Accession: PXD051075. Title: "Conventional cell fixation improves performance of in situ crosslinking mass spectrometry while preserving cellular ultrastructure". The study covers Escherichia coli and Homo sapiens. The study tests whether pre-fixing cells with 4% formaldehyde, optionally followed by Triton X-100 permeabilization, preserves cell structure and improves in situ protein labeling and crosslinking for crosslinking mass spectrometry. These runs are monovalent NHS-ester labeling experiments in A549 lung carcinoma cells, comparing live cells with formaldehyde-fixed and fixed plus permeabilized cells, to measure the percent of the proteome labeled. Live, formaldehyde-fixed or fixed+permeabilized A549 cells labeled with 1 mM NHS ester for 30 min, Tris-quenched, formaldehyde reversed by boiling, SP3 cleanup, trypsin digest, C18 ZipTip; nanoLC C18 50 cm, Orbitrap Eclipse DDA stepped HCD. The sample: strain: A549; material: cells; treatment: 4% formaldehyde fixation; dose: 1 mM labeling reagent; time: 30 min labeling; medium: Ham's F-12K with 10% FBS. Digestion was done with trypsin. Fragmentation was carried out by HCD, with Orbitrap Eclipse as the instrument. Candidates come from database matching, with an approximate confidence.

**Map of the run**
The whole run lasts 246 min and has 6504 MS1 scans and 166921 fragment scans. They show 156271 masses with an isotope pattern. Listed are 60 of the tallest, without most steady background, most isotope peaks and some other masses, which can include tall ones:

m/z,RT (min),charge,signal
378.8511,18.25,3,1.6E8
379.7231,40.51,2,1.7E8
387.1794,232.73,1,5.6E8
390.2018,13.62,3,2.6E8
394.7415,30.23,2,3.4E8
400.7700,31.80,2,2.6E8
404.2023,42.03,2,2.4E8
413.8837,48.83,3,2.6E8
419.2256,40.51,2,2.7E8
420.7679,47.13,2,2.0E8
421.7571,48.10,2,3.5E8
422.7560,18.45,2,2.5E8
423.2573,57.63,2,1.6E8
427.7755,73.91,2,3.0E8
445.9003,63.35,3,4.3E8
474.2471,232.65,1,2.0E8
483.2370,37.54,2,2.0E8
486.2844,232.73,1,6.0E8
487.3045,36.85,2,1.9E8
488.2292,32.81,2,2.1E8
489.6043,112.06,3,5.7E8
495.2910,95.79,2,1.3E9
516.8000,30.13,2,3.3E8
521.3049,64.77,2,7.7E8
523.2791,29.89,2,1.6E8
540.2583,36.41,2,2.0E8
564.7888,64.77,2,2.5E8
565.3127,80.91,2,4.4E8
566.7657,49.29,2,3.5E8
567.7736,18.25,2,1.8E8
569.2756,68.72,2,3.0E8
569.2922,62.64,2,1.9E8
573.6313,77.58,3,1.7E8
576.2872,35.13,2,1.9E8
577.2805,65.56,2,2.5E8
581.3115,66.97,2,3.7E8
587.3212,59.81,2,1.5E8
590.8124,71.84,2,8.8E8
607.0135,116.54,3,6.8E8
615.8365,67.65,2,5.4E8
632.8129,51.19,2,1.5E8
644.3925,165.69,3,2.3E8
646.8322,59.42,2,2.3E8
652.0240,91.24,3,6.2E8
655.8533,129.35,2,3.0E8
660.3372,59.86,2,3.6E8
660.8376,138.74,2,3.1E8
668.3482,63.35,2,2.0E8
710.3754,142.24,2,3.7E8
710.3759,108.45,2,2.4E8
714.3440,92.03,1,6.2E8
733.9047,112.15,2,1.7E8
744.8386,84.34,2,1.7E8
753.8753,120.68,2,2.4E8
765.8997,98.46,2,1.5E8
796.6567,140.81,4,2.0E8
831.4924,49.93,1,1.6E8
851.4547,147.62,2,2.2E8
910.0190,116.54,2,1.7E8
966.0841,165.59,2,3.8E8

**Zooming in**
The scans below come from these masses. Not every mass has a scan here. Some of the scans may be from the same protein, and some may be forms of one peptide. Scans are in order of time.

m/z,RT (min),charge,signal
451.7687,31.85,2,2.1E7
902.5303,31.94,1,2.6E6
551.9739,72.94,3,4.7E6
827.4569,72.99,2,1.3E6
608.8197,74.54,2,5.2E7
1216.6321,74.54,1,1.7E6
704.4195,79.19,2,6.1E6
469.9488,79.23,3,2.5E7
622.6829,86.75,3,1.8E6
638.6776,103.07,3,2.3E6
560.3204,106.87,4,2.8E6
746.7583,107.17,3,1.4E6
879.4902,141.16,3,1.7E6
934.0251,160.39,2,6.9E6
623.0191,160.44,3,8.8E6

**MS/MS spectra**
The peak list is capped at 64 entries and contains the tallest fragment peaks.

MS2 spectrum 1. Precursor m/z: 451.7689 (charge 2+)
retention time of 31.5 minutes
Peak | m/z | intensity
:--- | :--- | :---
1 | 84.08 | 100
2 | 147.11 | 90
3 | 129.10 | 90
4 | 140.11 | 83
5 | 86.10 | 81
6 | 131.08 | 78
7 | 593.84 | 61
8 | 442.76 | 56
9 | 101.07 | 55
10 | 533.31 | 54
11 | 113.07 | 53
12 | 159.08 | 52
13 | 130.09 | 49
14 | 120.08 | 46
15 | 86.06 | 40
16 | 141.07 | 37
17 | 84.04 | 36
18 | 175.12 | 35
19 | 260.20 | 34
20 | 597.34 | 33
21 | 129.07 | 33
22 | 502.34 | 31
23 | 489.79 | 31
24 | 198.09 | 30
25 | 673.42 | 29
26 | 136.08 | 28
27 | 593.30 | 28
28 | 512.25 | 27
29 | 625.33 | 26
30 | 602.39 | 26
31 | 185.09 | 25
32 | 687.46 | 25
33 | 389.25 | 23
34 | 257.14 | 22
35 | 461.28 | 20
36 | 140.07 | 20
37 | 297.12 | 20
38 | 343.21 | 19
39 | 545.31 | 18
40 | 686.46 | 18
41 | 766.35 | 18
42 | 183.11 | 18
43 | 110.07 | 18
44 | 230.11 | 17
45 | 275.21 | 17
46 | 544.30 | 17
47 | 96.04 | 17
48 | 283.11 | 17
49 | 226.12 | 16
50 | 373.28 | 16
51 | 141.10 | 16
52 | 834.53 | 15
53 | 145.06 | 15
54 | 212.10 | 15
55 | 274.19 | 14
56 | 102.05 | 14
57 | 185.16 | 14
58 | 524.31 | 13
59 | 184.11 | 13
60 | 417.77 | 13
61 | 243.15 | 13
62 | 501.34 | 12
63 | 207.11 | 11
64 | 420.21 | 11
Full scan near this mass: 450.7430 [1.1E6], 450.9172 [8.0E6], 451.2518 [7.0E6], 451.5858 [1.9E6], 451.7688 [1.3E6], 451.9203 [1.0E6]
Fragment ions:
| m/z | ion |
|---|---|
| 147.11 | y1 |
| 260.20 | y2 |
| 373.28 | y3 |
| 501.34 | y4 |
| 602.39 | y5 |
| 673.42 | y6 |
| 230.11 | b2 |
| 129.10 | y1-18 |
| 130.09 | y1-17 |
| 212.10 | b2-18 |
| 512.25 | b5-18 |
| 625.33 | b6-18 |
| 101.07 | a1 |
| 442.76 | precursor-18(2+) |
| 84.04 | immonium Q-17 |
| 84.08 | immonium K-17 |
| 86.10 | immonium L/I |
Proposed sequence: QTATQLLK
Estimated confidence: 0.99
Source protein: Large ribosomal subunit protein eL8 (RPL7A, P62424)

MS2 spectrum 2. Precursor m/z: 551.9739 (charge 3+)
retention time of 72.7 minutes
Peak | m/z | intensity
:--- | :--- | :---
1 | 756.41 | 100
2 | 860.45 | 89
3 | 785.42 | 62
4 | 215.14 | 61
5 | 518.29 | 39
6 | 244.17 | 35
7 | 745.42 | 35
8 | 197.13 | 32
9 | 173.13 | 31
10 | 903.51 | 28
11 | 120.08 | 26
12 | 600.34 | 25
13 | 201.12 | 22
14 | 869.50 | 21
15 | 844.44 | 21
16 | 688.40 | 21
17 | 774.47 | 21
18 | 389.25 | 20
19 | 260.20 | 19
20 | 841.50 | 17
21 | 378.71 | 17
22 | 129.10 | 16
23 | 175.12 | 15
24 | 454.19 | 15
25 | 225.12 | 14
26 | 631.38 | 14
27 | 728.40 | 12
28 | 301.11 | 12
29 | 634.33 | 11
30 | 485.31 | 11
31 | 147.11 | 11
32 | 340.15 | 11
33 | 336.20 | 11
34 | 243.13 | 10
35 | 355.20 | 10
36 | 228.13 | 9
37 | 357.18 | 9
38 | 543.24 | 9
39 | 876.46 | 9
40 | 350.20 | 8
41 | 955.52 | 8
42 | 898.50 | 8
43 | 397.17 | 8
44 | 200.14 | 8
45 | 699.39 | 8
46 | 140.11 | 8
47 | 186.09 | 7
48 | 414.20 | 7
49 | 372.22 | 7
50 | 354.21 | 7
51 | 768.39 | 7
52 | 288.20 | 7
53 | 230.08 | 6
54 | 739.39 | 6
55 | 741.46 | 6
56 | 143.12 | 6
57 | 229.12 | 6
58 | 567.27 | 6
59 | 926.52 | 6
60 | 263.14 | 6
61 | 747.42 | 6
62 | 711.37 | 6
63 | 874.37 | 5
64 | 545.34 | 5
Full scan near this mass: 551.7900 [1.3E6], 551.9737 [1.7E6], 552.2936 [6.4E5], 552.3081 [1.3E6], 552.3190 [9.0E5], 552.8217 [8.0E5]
Fragment ions:
| m/z | ion |
|---|---|
| 147.11 | y1 |
| 244.17 | y2 |
| 372.22 | y3 |
| 485.31 | y4 |
| 600.34 | y5 |
| 785.42 | y7 |
| 898.50 | y8 |
| 955.52 | y9 |
| 699.39 | b5 |
| 350.20 | b5(2+) |
| 756.41 | b6 |
| 378.71 | b6(2+) |
| 869.50 | b7 |
| 926.52 | b8 |
| 129.10 | y1-18 |
| 354.21 | y3-18 |
| 355.20 | y3-17 |
| 711.37 | y6-17 |
| 768.39 | y7-17 |
| 739.39 | b6-17 |
| 841.50 | a7 |
| 228.13 | GIG internal |
| 301.11 | GQD internal |
| 357.18 | QDI internal |
| 414.20 | IGQD internal |
| 120.08 | immonium F |
Proposed sequence: RPK[Propionyl]NFGIGQDIQPK
Estimated confidence: 0.90
Source protein: Large ribosomal subunit protein eL8 (RPL7A, P62424)

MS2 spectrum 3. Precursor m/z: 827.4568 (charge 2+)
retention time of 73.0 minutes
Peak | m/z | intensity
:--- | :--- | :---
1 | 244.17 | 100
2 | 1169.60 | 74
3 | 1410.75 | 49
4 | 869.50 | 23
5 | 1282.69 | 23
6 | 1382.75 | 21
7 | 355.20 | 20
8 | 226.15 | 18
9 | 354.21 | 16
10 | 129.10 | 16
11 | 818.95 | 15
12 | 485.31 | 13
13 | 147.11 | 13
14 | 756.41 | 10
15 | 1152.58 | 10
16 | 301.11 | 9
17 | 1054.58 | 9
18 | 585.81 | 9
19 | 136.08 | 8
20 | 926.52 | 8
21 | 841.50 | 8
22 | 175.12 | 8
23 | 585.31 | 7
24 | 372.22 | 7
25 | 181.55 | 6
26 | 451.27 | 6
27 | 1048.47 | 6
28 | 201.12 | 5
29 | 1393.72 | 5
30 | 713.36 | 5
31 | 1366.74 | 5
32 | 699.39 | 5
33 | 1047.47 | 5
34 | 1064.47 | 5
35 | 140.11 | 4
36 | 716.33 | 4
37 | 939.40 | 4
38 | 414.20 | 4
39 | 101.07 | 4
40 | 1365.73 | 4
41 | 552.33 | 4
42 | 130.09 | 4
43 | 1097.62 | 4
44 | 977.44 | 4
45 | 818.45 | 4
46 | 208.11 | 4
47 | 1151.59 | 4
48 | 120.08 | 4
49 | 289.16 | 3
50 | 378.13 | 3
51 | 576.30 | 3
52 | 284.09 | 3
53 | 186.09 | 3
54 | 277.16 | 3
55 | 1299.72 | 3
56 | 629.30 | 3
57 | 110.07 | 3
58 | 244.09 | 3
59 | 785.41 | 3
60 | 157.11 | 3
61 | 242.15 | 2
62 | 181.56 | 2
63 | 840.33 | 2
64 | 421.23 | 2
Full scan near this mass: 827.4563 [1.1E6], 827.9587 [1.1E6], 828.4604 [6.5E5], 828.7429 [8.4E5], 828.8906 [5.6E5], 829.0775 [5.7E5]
The same neutral mass as scan 2, at another charge and at about the same time. Shared peaks include that scan's b6, b7, b8, y1, y2, y3, y4 and y7.
Fragment ions:
| m/z | ion |
|---|---|
| 147.11 | y1 |
| 244.17 | y2 |
| 372.22 | y3 |
| 485.31 | y4 |
| 785.41 | y7 |
| 552.33 | b4 |
| 699.39 | b5 |
| 756.41 | b6 |
| 869.50 | b7 |
| 926.52 | b8 |
| 1054.58 | b9 |
| 1169.60 | b10 |
| 585.31 | b10(2+) |
| 1282.69 | b11 |
| 1410.75 | b12 |
| 129.10 | y1-18 |
| 130.09 | y1-17 |
| 226.15 | y2-18 |
| 354.21 | y3-18 |
| 355.20 | y3-17 |
| 1382.75 | y12-18 |
| 1151.59 | b10-18 |
| 1152.58 | b10-17 |
| 576.30 | b10-18(2+) |
| 1393.72 | b12-17 |
| 841.50 | a7 |
| 818.45 | precursor-18(2+) |
| 818.95 | precursor-17(2+) |
| 186.09 | GQ internal |
| 242.15 | IQ internal |
| 244.09 | QD internal |
| 301.11 | GQD internal |
| 414.20 | IGQD internal |
| 101.07 | immonium Q |
| 120.08 | immonium F |
| 585.81 | b10(2+)+i |
Proposed sequence: RPK[Propionyl]NFGIGQDIQPK
Estimated confidence: 0.90
Source protein: Large ribosomal subunit protein eL8 (RPL7A, P62424)

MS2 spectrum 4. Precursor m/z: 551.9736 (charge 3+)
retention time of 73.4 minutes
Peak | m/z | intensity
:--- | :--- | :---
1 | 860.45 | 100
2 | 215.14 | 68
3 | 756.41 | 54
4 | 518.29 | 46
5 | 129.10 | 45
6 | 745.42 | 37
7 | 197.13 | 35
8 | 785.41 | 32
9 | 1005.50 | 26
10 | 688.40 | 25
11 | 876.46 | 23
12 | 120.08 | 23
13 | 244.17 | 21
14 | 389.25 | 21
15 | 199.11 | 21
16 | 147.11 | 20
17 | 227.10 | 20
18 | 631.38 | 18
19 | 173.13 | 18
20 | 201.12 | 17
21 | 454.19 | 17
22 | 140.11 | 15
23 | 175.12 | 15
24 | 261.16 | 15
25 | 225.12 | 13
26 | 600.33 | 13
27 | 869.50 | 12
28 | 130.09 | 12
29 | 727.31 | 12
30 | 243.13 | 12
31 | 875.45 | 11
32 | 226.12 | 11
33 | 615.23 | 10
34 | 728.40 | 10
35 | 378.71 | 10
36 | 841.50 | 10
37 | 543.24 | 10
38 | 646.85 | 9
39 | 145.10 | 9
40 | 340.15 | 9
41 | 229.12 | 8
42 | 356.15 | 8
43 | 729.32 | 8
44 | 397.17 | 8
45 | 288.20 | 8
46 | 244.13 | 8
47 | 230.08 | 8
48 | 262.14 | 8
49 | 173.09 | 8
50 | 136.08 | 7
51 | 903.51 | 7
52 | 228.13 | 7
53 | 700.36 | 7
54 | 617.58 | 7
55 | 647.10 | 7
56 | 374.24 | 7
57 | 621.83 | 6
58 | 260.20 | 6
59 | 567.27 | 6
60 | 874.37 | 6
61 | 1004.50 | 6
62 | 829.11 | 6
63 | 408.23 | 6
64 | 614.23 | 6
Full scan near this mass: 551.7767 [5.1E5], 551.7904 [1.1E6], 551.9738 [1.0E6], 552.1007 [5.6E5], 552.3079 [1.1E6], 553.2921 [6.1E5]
Fragment ions:
| m/z | ion |
|---|---|
| 147.11 | y1 |
| 244.17 | y2 |
| 600.33 | y5 |
| 728.40 | y6 |
| 785.41 | y7 |
| 756.41 | b6 |
| 378.71 | b6(2+) |
| 869.50 | b7 |
| 129.10 | y1-18 |
| 130.09 | y1-17 |
| 841.50 | a7 |
| 120.08 | immonium F |
Proposed sequence: RPK[Propionyl]NFGIGQDIQPK
Estimated confidence: 0.35
Source protein: Large ribosomal subunit protein eL8 (RPL7A, P62424), if the peptide is right

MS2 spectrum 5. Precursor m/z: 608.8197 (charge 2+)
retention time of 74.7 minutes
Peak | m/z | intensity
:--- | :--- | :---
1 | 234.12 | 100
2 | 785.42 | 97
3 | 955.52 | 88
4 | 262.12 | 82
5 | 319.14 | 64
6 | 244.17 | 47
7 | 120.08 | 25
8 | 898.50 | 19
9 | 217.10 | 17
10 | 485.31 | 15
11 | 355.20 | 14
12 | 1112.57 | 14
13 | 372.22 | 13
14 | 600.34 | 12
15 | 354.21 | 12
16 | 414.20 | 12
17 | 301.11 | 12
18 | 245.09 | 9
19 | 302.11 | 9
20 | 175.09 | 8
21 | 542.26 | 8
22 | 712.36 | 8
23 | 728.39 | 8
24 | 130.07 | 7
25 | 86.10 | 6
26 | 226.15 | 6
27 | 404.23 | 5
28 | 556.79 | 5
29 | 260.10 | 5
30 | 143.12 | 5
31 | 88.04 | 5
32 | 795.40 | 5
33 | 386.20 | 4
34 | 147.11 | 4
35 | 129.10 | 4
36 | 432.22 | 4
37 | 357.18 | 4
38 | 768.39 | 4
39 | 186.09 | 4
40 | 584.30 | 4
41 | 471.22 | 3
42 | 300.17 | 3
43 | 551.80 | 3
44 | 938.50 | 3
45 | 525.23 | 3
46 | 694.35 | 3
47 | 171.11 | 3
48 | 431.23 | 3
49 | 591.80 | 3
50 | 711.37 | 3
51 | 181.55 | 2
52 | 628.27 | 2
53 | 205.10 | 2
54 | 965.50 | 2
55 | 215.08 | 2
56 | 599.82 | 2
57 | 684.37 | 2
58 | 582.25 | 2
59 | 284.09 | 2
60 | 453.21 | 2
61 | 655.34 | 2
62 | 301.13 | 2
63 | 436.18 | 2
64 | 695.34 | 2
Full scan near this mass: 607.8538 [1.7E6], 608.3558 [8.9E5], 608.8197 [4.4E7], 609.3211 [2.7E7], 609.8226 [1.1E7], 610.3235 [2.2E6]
Against scan 3, the neutral mass is about 437.27 Da lighter. The peaks in common include scan 3's y1, y2, y3, y4 and y7. Moved by the same mass: that scan's b5 to 262.12 (b2 here), b6 to 319.14 (b3 here), b7 to 432.22 (b4 here).
Fragment ions:
| m/z | ion |
|---|---|
| 147.11 | y1 |
| 244.17 | y2 |
| 372.22 | y3 |
| 485.31 | y4 |
| 600.34 | y5 |
| 728.39 | y6 |
| 785.42 | y7 |
| 898.50 | y8 |
| 955.52 | y9 |
| 551.80 | y10(2+) |
| 262.12 | b2 |
| 319.14 | b3 |
| 432.22 | b4 |
| 129.10 | y1-18 |
| 226.15 | y2-18 |
| 354.21 | y3-18 |
| 355.20 | y3-17 |
| 711.37 | y6-17 |
| 768.39 | y7-17 |
| 938.50 | y9-17 |
| 245.09 | b2-17 |
| 301.13 | b3-18 |
| 302.11 | b3-17 |
| 234.12 | a2 |
| 404.23 | a4 |
| 599.82 | precursor-18(2+) |
| 143.12 | GI-28 internal |
| 171.11 | GI internal |
| 186.09 | GQ internal |
| 205.10 | FG internal |
| 301.11 | GQD internal |
| 357.18 | QDI internal |
| 414.20 | IGQD internal |
| 86.10 | immonium L/I |
| 88.04 | immonium D |
| 120.08 | immonium F |
Proposed sequence: NFGIGQDIQPK
Estimated confidence: 0.99
Source protein: Large ribosomal subunit protein eL8 (RPL7A, P62424)

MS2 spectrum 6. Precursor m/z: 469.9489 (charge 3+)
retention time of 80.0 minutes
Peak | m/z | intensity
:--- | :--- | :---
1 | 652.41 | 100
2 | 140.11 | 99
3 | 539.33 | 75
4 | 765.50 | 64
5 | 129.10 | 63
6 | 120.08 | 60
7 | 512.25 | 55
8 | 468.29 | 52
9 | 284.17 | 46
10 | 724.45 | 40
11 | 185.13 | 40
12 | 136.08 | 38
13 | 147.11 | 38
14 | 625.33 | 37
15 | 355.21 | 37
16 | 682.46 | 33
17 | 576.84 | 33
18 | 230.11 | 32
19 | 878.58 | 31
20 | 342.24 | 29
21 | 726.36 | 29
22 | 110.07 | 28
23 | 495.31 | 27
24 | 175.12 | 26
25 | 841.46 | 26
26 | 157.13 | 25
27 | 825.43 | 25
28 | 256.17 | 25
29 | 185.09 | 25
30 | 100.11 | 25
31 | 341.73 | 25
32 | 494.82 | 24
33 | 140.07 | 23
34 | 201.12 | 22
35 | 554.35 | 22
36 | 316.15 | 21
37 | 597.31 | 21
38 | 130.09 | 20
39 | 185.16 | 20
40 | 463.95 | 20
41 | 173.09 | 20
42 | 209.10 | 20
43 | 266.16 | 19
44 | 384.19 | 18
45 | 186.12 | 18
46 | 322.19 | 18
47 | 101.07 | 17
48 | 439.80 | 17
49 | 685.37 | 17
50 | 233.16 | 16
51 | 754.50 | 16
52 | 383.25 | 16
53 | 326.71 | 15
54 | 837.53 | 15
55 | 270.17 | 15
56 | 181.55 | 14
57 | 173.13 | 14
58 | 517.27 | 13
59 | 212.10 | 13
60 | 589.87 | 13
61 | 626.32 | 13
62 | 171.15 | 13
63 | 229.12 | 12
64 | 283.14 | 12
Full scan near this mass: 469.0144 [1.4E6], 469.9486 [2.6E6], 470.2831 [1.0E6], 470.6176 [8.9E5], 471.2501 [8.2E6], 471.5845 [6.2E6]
Against scan 1, the neutral mass is about 505.30 Da heavier. Shared peaks include that scan's b2 and y1. Shifted by that mass: scan 1's y2 to 765.50 (y6 here), y3 to 878.58 (y7 here).
Fragment ions:
| m/z | ion |
|---|---|
| 147.11 | y1 |
| 284.17 | y2 |
| 355.21 | y3 |
| 468.29 | y4 |
| 652.41 | y5 |
| 326.71 | y5(2+) |
| 765.50 | y6 |
| 383.25 | y6(2+) |
| 878.58 | y7 |
| 439.80 | y7(2+) |
| 554.35 | y9(2+) |
| 589.87 | y10(2+) |
| 230.11 | b2 |
| 129.10 | y1-18 |
| 130.09 | y1-17 |
| 266.16 | y2-18 |
| 495.31 | y8-17(2+) |
| 212.10 | b2-18 |
| 283.14 | b3-18 |
| 384.19 | b4-18 |
| 512.25 | b5-18 |
| 625.33 | b6-18 |
| 101.07 | a1 |
| 463.95 | precursor-18(3+) |
| 157.13 | LA-28 internal |
| 173.09 | TA internal |
| 185.13 | LA internal |
| 209.10 | AH internal |
| 322.19 | LAH internal |
| 110.07 | immonium H |
Proposed sequence: QTATQLLK[Propionyl]LAHK
Estimated confidence: 0.90
Source protein: Large ribosomal subunit protein eL8 (RPL7A, P62424)

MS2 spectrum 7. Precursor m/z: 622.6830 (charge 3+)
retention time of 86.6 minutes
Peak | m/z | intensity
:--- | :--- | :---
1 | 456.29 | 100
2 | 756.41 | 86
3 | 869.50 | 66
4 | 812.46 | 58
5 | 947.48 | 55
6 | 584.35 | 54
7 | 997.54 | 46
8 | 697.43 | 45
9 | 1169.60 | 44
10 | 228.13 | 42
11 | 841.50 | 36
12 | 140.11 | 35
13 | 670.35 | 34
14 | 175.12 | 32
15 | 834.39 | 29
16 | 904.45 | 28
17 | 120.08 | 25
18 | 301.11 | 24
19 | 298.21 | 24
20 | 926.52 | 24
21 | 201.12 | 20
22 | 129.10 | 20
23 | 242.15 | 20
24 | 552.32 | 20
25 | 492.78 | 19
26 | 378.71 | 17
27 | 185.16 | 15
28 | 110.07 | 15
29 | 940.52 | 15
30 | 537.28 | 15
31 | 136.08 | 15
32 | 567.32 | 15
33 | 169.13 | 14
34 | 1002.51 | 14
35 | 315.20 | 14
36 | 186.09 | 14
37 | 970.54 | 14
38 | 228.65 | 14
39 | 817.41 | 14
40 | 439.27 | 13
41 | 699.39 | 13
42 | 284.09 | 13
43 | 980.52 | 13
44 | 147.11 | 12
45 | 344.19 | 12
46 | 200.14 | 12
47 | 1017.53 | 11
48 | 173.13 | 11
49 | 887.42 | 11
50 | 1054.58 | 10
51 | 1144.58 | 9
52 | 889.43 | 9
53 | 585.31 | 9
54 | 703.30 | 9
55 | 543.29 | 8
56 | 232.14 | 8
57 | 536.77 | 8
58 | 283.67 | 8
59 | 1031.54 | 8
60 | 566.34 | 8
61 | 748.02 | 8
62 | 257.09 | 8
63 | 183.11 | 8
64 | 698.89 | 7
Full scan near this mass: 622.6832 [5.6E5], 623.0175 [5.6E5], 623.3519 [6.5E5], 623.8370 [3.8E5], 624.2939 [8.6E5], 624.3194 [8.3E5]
Compared with scan 2, this peptide measures about 212.13 Da heavier. The peaks in common include that scan's b5, b6, b6(2+), b7 and b8. Shifted by that mass: that scan's y2 to 456.29 (y3 here), y3 to 584.35 (y4 here), y4 to 697.43 (y5 here), y5 to 812.46 (y6 here), y7 to 997.54 (y8 here).
Fragment ions:
| m/z | ion |
|---|---|
| 175.12 | y1 |
| 456.29 | y3 |
| 228.65 | y3(2+) |
| 584.35 | y4 |
| 697.43 | y5 |
| 812.46 | y6 |
| 940.52 | y7 |
| 997.54 | y8 |
| 552.32 | b4 |
| 699.39 | b5 |
| 756.41 | b6 |
| 378.71 | b6(2+) |
| 869.50 | b7 |
| 926.52 | b8 |
| 1054.58 | b9 |
| 1169.60 | b10 |
| 585.31 | b10(2+) |
| 439.27 | y3-17 |
| 566.34 | y4-18 |
| 567.32 | y4-17 |
| 980.52 | y8-17 |
| 841.50 | a7 |
| 186.09 | GQ internal |
| 228.13 | GIG internal |
| 242.15 | IQ internal |
| 301.11 | GQD internal |
| 543.29 | PK[Propionyl]NF internal |
| 120.08 | immonium F |
Proposed sequence: RPK[Propionyl]NFGIGQDIQPK[Propionyl]R
Estimated confidence: 0.90
Source protein: Large ribosomal subunit protein eL8 (RPL7A, P62424)

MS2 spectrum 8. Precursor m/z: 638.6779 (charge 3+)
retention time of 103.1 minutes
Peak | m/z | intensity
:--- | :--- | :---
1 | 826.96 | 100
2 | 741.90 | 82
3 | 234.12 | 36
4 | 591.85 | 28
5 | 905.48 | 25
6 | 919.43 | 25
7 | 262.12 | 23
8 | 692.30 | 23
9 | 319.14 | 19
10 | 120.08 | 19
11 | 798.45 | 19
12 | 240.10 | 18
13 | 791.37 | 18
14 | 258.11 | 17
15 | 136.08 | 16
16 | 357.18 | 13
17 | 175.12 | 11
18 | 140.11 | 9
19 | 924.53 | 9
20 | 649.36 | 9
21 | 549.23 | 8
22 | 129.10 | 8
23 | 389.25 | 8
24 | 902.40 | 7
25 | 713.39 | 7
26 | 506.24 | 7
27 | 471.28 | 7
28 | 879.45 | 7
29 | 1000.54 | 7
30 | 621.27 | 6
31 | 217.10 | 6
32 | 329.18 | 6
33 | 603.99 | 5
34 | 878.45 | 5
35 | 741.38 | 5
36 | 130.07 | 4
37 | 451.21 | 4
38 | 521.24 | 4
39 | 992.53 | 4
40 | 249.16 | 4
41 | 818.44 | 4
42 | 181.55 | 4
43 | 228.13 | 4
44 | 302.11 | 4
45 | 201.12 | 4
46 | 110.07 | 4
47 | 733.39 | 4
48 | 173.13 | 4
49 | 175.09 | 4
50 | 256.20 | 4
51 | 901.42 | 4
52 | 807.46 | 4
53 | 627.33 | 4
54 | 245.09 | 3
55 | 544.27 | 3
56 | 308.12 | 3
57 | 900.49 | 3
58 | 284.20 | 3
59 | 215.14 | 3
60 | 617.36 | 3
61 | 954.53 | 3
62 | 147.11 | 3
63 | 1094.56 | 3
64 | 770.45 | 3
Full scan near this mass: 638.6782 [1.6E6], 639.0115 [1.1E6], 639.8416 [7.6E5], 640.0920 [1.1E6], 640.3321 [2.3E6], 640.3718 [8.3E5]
Compared with scan 5, the neutral mass is about 697.39 Da heavier. Shared peaks include that scan's b2 and b3. Moved by the same mass, divided by the ion's charge: scan 5's y10(2+) to 900.49 (y15(2+) here).
Fragment ions:
| m/z | ion |
|---|---|
| 175.12 | y1 |
| 389.25 | y3 |
| 471.28 | y7(2+) |
| 591.85 | y9(2+) |
| 649.36 | y10(2+) |
| 713.39 | y11(2+) |
| 741.90 | y12(2+) |
| 798.45 | y13(2+) |
| 826.96 | y14(2+) |
| 900.49 | y15(2+) |
| 262.12 | b2 |
| 319.14 | b3 |
| 924.53 | y7-17 |
| 733.39 | y12-17(2+) |
| 818.44 | y14-17(2+) |
| 245.09 | b2-17 |
| 302.11 | b3-17 |
| 234.12 | a2 |
| 215.14 | LT internal |
| 228.13 | GIG internal |
| 357.18 | QDI internal |
| 120.08 | immonium F |
Proposed sequence: NFGIGQDIQPK[Propionyl]RDLTR
Estimated confidence: 0.85
Source protein: Large ribosomal subunit protein eL8 (RPL7A, P62424)

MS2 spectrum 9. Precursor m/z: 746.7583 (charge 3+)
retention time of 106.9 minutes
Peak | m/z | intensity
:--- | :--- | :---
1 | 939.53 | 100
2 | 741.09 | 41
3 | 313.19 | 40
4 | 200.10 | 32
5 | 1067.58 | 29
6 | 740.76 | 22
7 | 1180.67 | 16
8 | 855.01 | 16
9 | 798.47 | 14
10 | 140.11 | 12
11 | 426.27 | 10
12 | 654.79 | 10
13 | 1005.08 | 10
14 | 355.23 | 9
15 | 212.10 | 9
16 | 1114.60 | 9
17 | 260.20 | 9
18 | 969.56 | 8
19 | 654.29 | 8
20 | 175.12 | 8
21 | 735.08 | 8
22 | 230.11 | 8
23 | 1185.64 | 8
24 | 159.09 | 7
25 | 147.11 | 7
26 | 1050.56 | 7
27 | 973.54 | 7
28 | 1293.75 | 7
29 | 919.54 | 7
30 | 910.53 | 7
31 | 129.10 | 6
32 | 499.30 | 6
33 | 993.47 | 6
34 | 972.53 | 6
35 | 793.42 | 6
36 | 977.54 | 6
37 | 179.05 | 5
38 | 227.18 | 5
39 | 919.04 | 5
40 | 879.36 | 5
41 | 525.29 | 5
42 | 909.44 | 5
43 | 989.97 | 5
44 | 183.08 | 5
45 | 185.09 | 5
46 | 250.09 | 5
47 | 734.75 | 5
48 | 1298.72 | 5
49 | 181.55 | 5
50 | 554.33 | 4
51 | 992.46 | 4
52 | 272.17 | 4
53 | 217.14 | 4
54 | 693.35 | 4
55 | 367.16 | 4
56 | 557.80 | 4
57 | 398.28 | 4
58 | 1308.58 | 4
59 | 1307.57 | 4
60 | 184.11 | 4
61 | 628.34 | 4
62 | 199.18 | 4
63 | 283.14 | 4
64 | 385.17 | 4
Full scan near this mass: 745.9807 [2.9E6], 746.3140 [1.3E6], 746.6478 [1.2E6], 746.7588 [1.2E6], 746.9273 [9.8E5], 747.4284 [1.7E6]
Compared with scan 6, the neutral mass is about 830.43 Da heavier. Shared peaks include that scan's b2 and y1. Moved by the same mass, divided by the ion's charge: that scan's y2 to 1114.60 (y8 here), y3 to 1185.64 (y9 here), y4 to 1298.72 (y10 here), y6(2+) to 798.47 (y12(2+) here), y7(2+) to 855.01 (y13(2+) here).
Fragment ions:
| m/z | ion |
|---|---|
| 147.11 | y1 |
| 793.42 | y6 |
| 977.54 | y7 |
| 1114.60 | y8 |
| 557.80 | y8(2+) |
| 1185.64 | y9 |
| 1298.72 | y10 |
| 798.47 | y12(2+) |
| 855.01 | y13(2+) |
| 919.04 | y14(2+) |
| 969.56 | y15(2+) |
| 1005.08 | y16(2+) |
| 230.11 | b2 |
| 129.10 | y1-18 |
| 910.53 | y14-17(2+) |
| 212.10 | b2-18 |
| 283.14 | b3-18 |
| 385.17 | b4-17 |
| 554.33 | b10-17(2+) |
| 740.76 | precursor-18(3+) |
| 741.09 | precursor-17(3+) |
| 355.23 | QLL internal |
| 919.54 | y14(2+)+i |
Proposed sequence: QTATQLLK[Propionyl]LAHK[Propionyl]YRPETK
Estimated confidence: 0.90
Source protein: Large ribosomal subunit protein eL8 (RPL7A, P62424)

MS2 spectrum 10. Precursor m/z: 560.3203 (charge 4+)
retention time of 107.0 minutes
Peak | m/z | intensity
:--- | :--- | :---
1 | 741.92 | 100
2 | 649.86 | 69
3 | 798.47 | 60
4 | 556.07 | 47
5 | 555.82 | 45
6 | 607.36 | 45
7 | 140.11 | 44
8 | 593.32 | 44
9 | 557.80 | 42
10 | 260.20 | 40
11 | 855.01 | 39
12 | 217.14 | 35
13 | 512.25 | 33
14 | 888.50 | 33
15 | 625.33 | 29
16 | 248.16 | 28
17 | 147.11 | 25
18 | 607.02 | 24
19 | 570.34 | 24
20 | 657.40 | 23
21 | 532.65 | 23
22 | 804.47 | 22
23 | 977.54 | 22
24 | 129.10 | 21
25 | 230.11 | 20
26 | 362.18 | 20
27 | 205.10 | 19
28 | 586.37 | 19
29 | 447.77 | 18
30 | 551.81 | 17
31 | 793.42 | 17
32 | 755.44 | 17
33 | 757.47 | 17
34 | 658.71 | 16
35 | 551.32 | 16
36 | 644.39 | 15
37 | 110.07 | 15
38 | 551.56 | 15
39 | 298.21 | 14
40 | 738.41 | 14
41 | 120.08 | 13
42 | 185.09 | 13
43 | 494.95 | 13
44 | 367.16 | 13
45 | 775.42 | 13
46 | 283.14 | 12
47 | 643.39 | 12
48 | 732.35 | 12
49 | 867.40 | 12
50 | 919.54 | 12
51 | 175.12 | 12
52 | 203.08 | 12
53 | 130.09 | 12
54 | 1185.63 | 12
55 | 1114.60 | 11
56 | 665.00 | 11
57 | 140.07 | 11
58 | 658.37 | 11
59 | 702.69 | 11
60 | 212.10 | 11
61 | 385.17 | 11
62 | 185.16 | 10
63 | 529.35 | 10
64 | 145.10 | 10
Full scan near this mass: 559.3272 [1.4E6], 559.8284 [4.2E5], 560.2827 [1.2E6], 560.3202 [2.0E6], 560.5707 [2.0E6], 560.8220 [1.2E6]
The same neutral mass as scan 9, in a different charge state and at about the same time. Shared peaks include scan 9's y1, y6, y7, y8, y8(2+), y9, y12(2+) and y13(2+).
Fragment ions:
| m/z | ion |
|---|---|
| 147.11 | y1 |
| 248.16 | y2 |
| 793.42 | y6 |
| 977.54 | y7 |
| 1114.60 | y8 |
| 557.80 | y8(2+) |
| 1185.63 | y9 |
| 593.32 | y9(2+) |
| 649.86 | y10(2+) |
| 741.92 | y11(2+) |
| 494.95 | y11(3+) |
| 798.47 | y12(2+) |
| 532.65 | y12(3+) |
| 855.01 | y13(2+) |
| 570.34 | y13(3+) |
| 230.11 | b2 |
| 129.10 | y1-18 |
| 130.09 | y1-17 |
| 212.10 | b2-18 |
| 283.14 | b3-18 |
| 385.17 | b4-17 |
| 512.25 | b5-18 |
| 625.33 | b6-18 |
| 738.41 | b7-18 |
| 555.82 | precursor-18(4+) |
| 556.07 | precursor-17(4+) |
| 298.21 | LK[Propionyl] internal |
| 110.07 | immonium H |
Proposed sequence: QTATQLLK[Propionyl]LAHK[Propionyl]YRPETK
Estimated confidence: 0.90
Source protein: Large ribosomal subunit protein eL8 (RPL7A, P62424)

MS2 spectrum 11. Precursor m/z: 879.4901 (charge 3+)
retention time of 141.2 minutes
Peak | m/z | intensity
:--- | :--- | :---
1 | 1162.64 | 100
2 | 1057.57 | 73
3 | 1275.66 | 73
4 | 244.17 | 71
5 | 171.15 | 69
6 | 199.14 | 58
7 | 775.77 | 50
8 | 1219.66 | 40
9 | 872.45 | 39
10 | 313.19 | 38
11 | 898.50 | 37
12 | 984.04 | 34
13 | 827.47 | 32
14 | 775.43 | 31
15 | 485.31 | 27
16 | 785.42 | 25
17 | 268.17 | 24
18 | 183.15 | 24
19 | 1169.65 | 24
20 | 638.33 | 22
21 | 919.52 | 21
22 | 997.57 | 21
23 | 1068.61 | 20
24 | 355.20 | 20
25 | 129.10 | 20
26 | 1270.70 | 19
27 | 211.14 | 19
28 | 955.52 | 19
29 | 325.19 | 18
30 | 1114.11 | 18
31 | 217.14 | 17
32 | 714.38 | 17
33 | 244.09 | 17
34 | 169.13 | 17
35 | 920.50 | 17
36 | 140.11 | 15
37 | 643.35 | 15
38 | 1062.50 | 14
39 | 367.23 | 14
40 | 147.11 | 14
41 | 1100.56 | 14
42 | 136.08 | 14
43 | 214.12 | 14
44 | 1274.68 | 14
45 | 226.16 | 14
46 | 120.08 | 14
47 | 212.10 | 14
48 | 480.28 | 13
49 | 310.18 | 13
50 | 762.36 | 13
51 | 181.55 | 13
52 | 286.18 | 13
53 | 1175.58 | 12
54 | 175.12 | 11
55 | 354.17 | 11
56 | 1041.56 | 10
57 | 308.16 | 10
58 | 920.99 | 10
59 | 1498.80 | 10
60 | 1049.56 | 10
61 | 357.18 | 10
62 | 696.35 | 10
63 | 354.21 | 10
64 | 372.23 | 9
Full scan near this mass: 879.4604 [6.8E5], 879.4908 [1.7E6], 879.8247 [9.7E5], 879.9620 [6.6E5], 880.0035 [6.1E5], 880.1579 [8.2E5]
Compared with scan 2, the neutral mass is about 982.55 Da heavier. Shared peaks include that scan's y1, y2, y3, y4, y7, y8 and y9.
Fragment ions:
| m/z | ion |
|---|---|
| 147.11 | y1 |
| 244.17 | y2 |
| 372.23 | y3 |
| 485.31 | y4 |
| 785.42 | y7 |
| 898.50 | y8 |
| 955.52 | y9 |
| 919.52 | y15(2+) |
| 984.04 | y16(2+) |
| 1057.57 | y17(2+) |
| 1114.11 | y18(2+) |
| 1162.64 | y19(2+) |
| 775.43 | y19(3+) |
| 1219.66 | y20(2+) |
| 199.14 | b2 |
| 313.19 | b3 |
| 129.10 | y1-18 |
| 226.16 | y2-18 |
| 354.21 | y3-18 |
| 355.20 | y3-17 |
| 171.15 | a2 |
| 183.15 | PL-28 internal |
| 211.14 | PL internal |
| 212.10 | NP internal |
| 214.12 | VN internal |
| 244.09 | QD internal |
| 325.19 | NPL internal |
| 357.18 | QDI internal |
| 120.08 | immonium F |
| 775.77 | y19(3+)+i |
Proposed sequence: VVNPLFEK[Propionyl]RPK[Propionyl]NFGIGQDIQPK
Estimated confidence: 0.90
Source protein: Large ribosomal subunit protein eL8 (RPL7A, P62424)

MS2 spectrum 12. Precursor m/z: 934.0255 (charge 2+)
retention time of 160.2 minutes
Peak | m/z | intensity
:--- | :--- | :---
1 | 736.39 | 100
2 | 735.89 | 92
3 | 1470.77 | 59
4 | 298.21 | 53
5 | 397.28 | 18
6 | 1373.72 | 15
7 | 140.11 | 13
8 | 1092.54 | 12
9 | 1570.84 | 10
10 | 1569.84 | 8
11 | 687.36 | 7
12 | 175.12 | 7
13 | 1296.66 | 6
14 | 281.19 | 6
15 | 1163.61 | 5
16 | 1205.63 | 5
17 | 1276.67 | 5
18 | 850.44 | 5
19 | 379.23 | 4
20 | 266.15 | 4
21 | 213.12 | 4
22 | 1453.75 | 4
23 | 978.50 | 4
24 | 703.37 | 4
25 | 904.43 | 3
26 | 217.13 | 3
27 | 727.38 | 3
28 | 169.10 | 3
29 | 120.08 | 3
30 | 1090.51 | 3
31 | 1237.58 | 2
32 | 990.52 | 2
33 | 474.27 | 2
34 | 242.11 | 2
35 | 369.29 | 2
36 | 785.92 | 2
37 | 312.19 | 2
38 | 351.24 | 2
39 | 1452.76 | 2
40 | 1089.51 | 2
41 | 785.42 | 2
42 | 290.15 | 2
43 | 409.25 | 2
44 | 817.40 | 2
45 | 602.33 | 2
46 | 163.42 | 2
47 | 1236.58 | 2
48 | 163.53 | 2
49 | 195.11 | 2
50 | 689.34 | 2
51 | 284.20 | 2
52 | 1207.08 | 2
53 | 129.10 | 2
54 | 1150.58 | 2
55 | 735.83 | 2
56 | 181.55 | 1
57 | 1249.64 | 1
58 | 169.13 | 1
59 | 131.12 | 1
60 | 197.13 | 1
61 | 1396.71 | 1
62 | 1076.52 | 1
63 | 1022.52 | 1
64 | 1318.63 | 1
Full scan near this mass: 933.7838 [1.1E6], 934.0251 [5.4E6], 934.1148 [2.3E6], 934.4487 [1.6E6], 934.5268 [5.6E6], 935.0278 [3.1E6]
Fragment ions:
| m/z | ion |
|---|---|
| 175.12 | y1 |
| 290.15 | y2 |
| 474.27 | y4 |
| 602.33 | y5 |
| 703.37 | y6 |
| 850.44 | y7 |
| 978.50 | y8 |
| 1092.54 | y9 |
| 1205.63 | y10 |
| 1276.67 | y11 |
| 1373.72 | y12 |
| 687.36 | y12(2+) |
| 1470.77 | y13 |
| 735.89 | y13(2+) |
| 1569.84 | y14 |
| 785.42 | y14(2+) |
| 298.21 | b2 |
| 397.28 | b3 |
| 1452.76 | y13-18 |
| 1453.75 | y13-17 |
| 727.38 | y13-17(2+) |
| 281.19 | b2-17 |
| 369.29 | a3 |
| 169.10 | PA internal |
| 169.13 | VP-28 internal |
| 195.11 | PP internal |
| 197.13 | VP internal |
| 266.15 | PPA internal |
| 284.20 | K[Propionyl]V internal |
| 379.23 | PPAI internal |
| 120.08 | immonium F |
| 736.39 | y13(2+)+i |
| 785.92 | y14(2+)+i |
| 1570.84 | y14+i |
Proposed sequence: LK[Propionyl]VPPAINQFTQALDR
Estimated confidence: 0.90
Source protein: Large ribosomal subunit protein eL8 (RPL7A, P62424)

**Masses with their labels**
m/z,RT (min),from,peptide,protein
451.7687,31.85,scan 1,QTATQLLK,RPL7A
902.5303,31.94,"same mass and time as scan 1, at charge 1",QTATQLLK,RPL7A
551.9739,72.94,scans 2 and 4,RPK[Propionyl]NFGIGQDIQPK,RPL7A
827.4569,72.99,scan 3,RPK[Propionyl]NFGIGQDIQPK,RPL7A
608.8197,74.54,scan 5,NFGIGQDIQPK,RPL7A
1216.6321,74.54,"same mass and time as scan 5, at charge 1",NFGIGQDIQPK,RPL7A
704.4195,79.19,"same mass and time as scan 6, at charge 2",QTATQLLK[Propionyl]LAHK,RPL7A
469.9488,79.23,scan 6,QTATQLLK[Propionyl]LAHK,RPL7A
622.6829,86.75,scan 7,RPK[Propionyl]NFGIGQDIQPK[Propionyl]R,RPL7A
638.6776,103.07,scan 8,NFGIGQDIQPK[Propionyl]RDLTR,RPL7A
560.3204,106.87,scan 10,QTATQLLK[Propionyl]LAHK[Propionyl]YRPETK,RPL7A
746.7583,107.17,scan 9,QTATQLLK[Propionyl]LAHK[Propionyl]YRPETK,RPL7A
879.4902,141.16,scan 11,VVNPLFEK[Propionyl]RPK[Propionyl]NFGIGQDIQPK,RPL7A
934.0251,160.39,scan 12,LK[Propionyl]VPPAINQFTQALDR,RPL7A
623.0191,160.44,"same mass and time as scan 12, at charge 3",LK[Propionyl]VPPAINQFTQALDR,RPL7A

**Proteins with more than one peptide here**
- Scans 1, 2, 3, 5, 6, 7, 8, 9, 10, 11 and 12: 9 peptides of Large ribosomal subunit protein eL8 (RPL7A, P62424). These scans cover residues 27-53 and 74-107 of its 266 residues. Scan 4 may belong here too.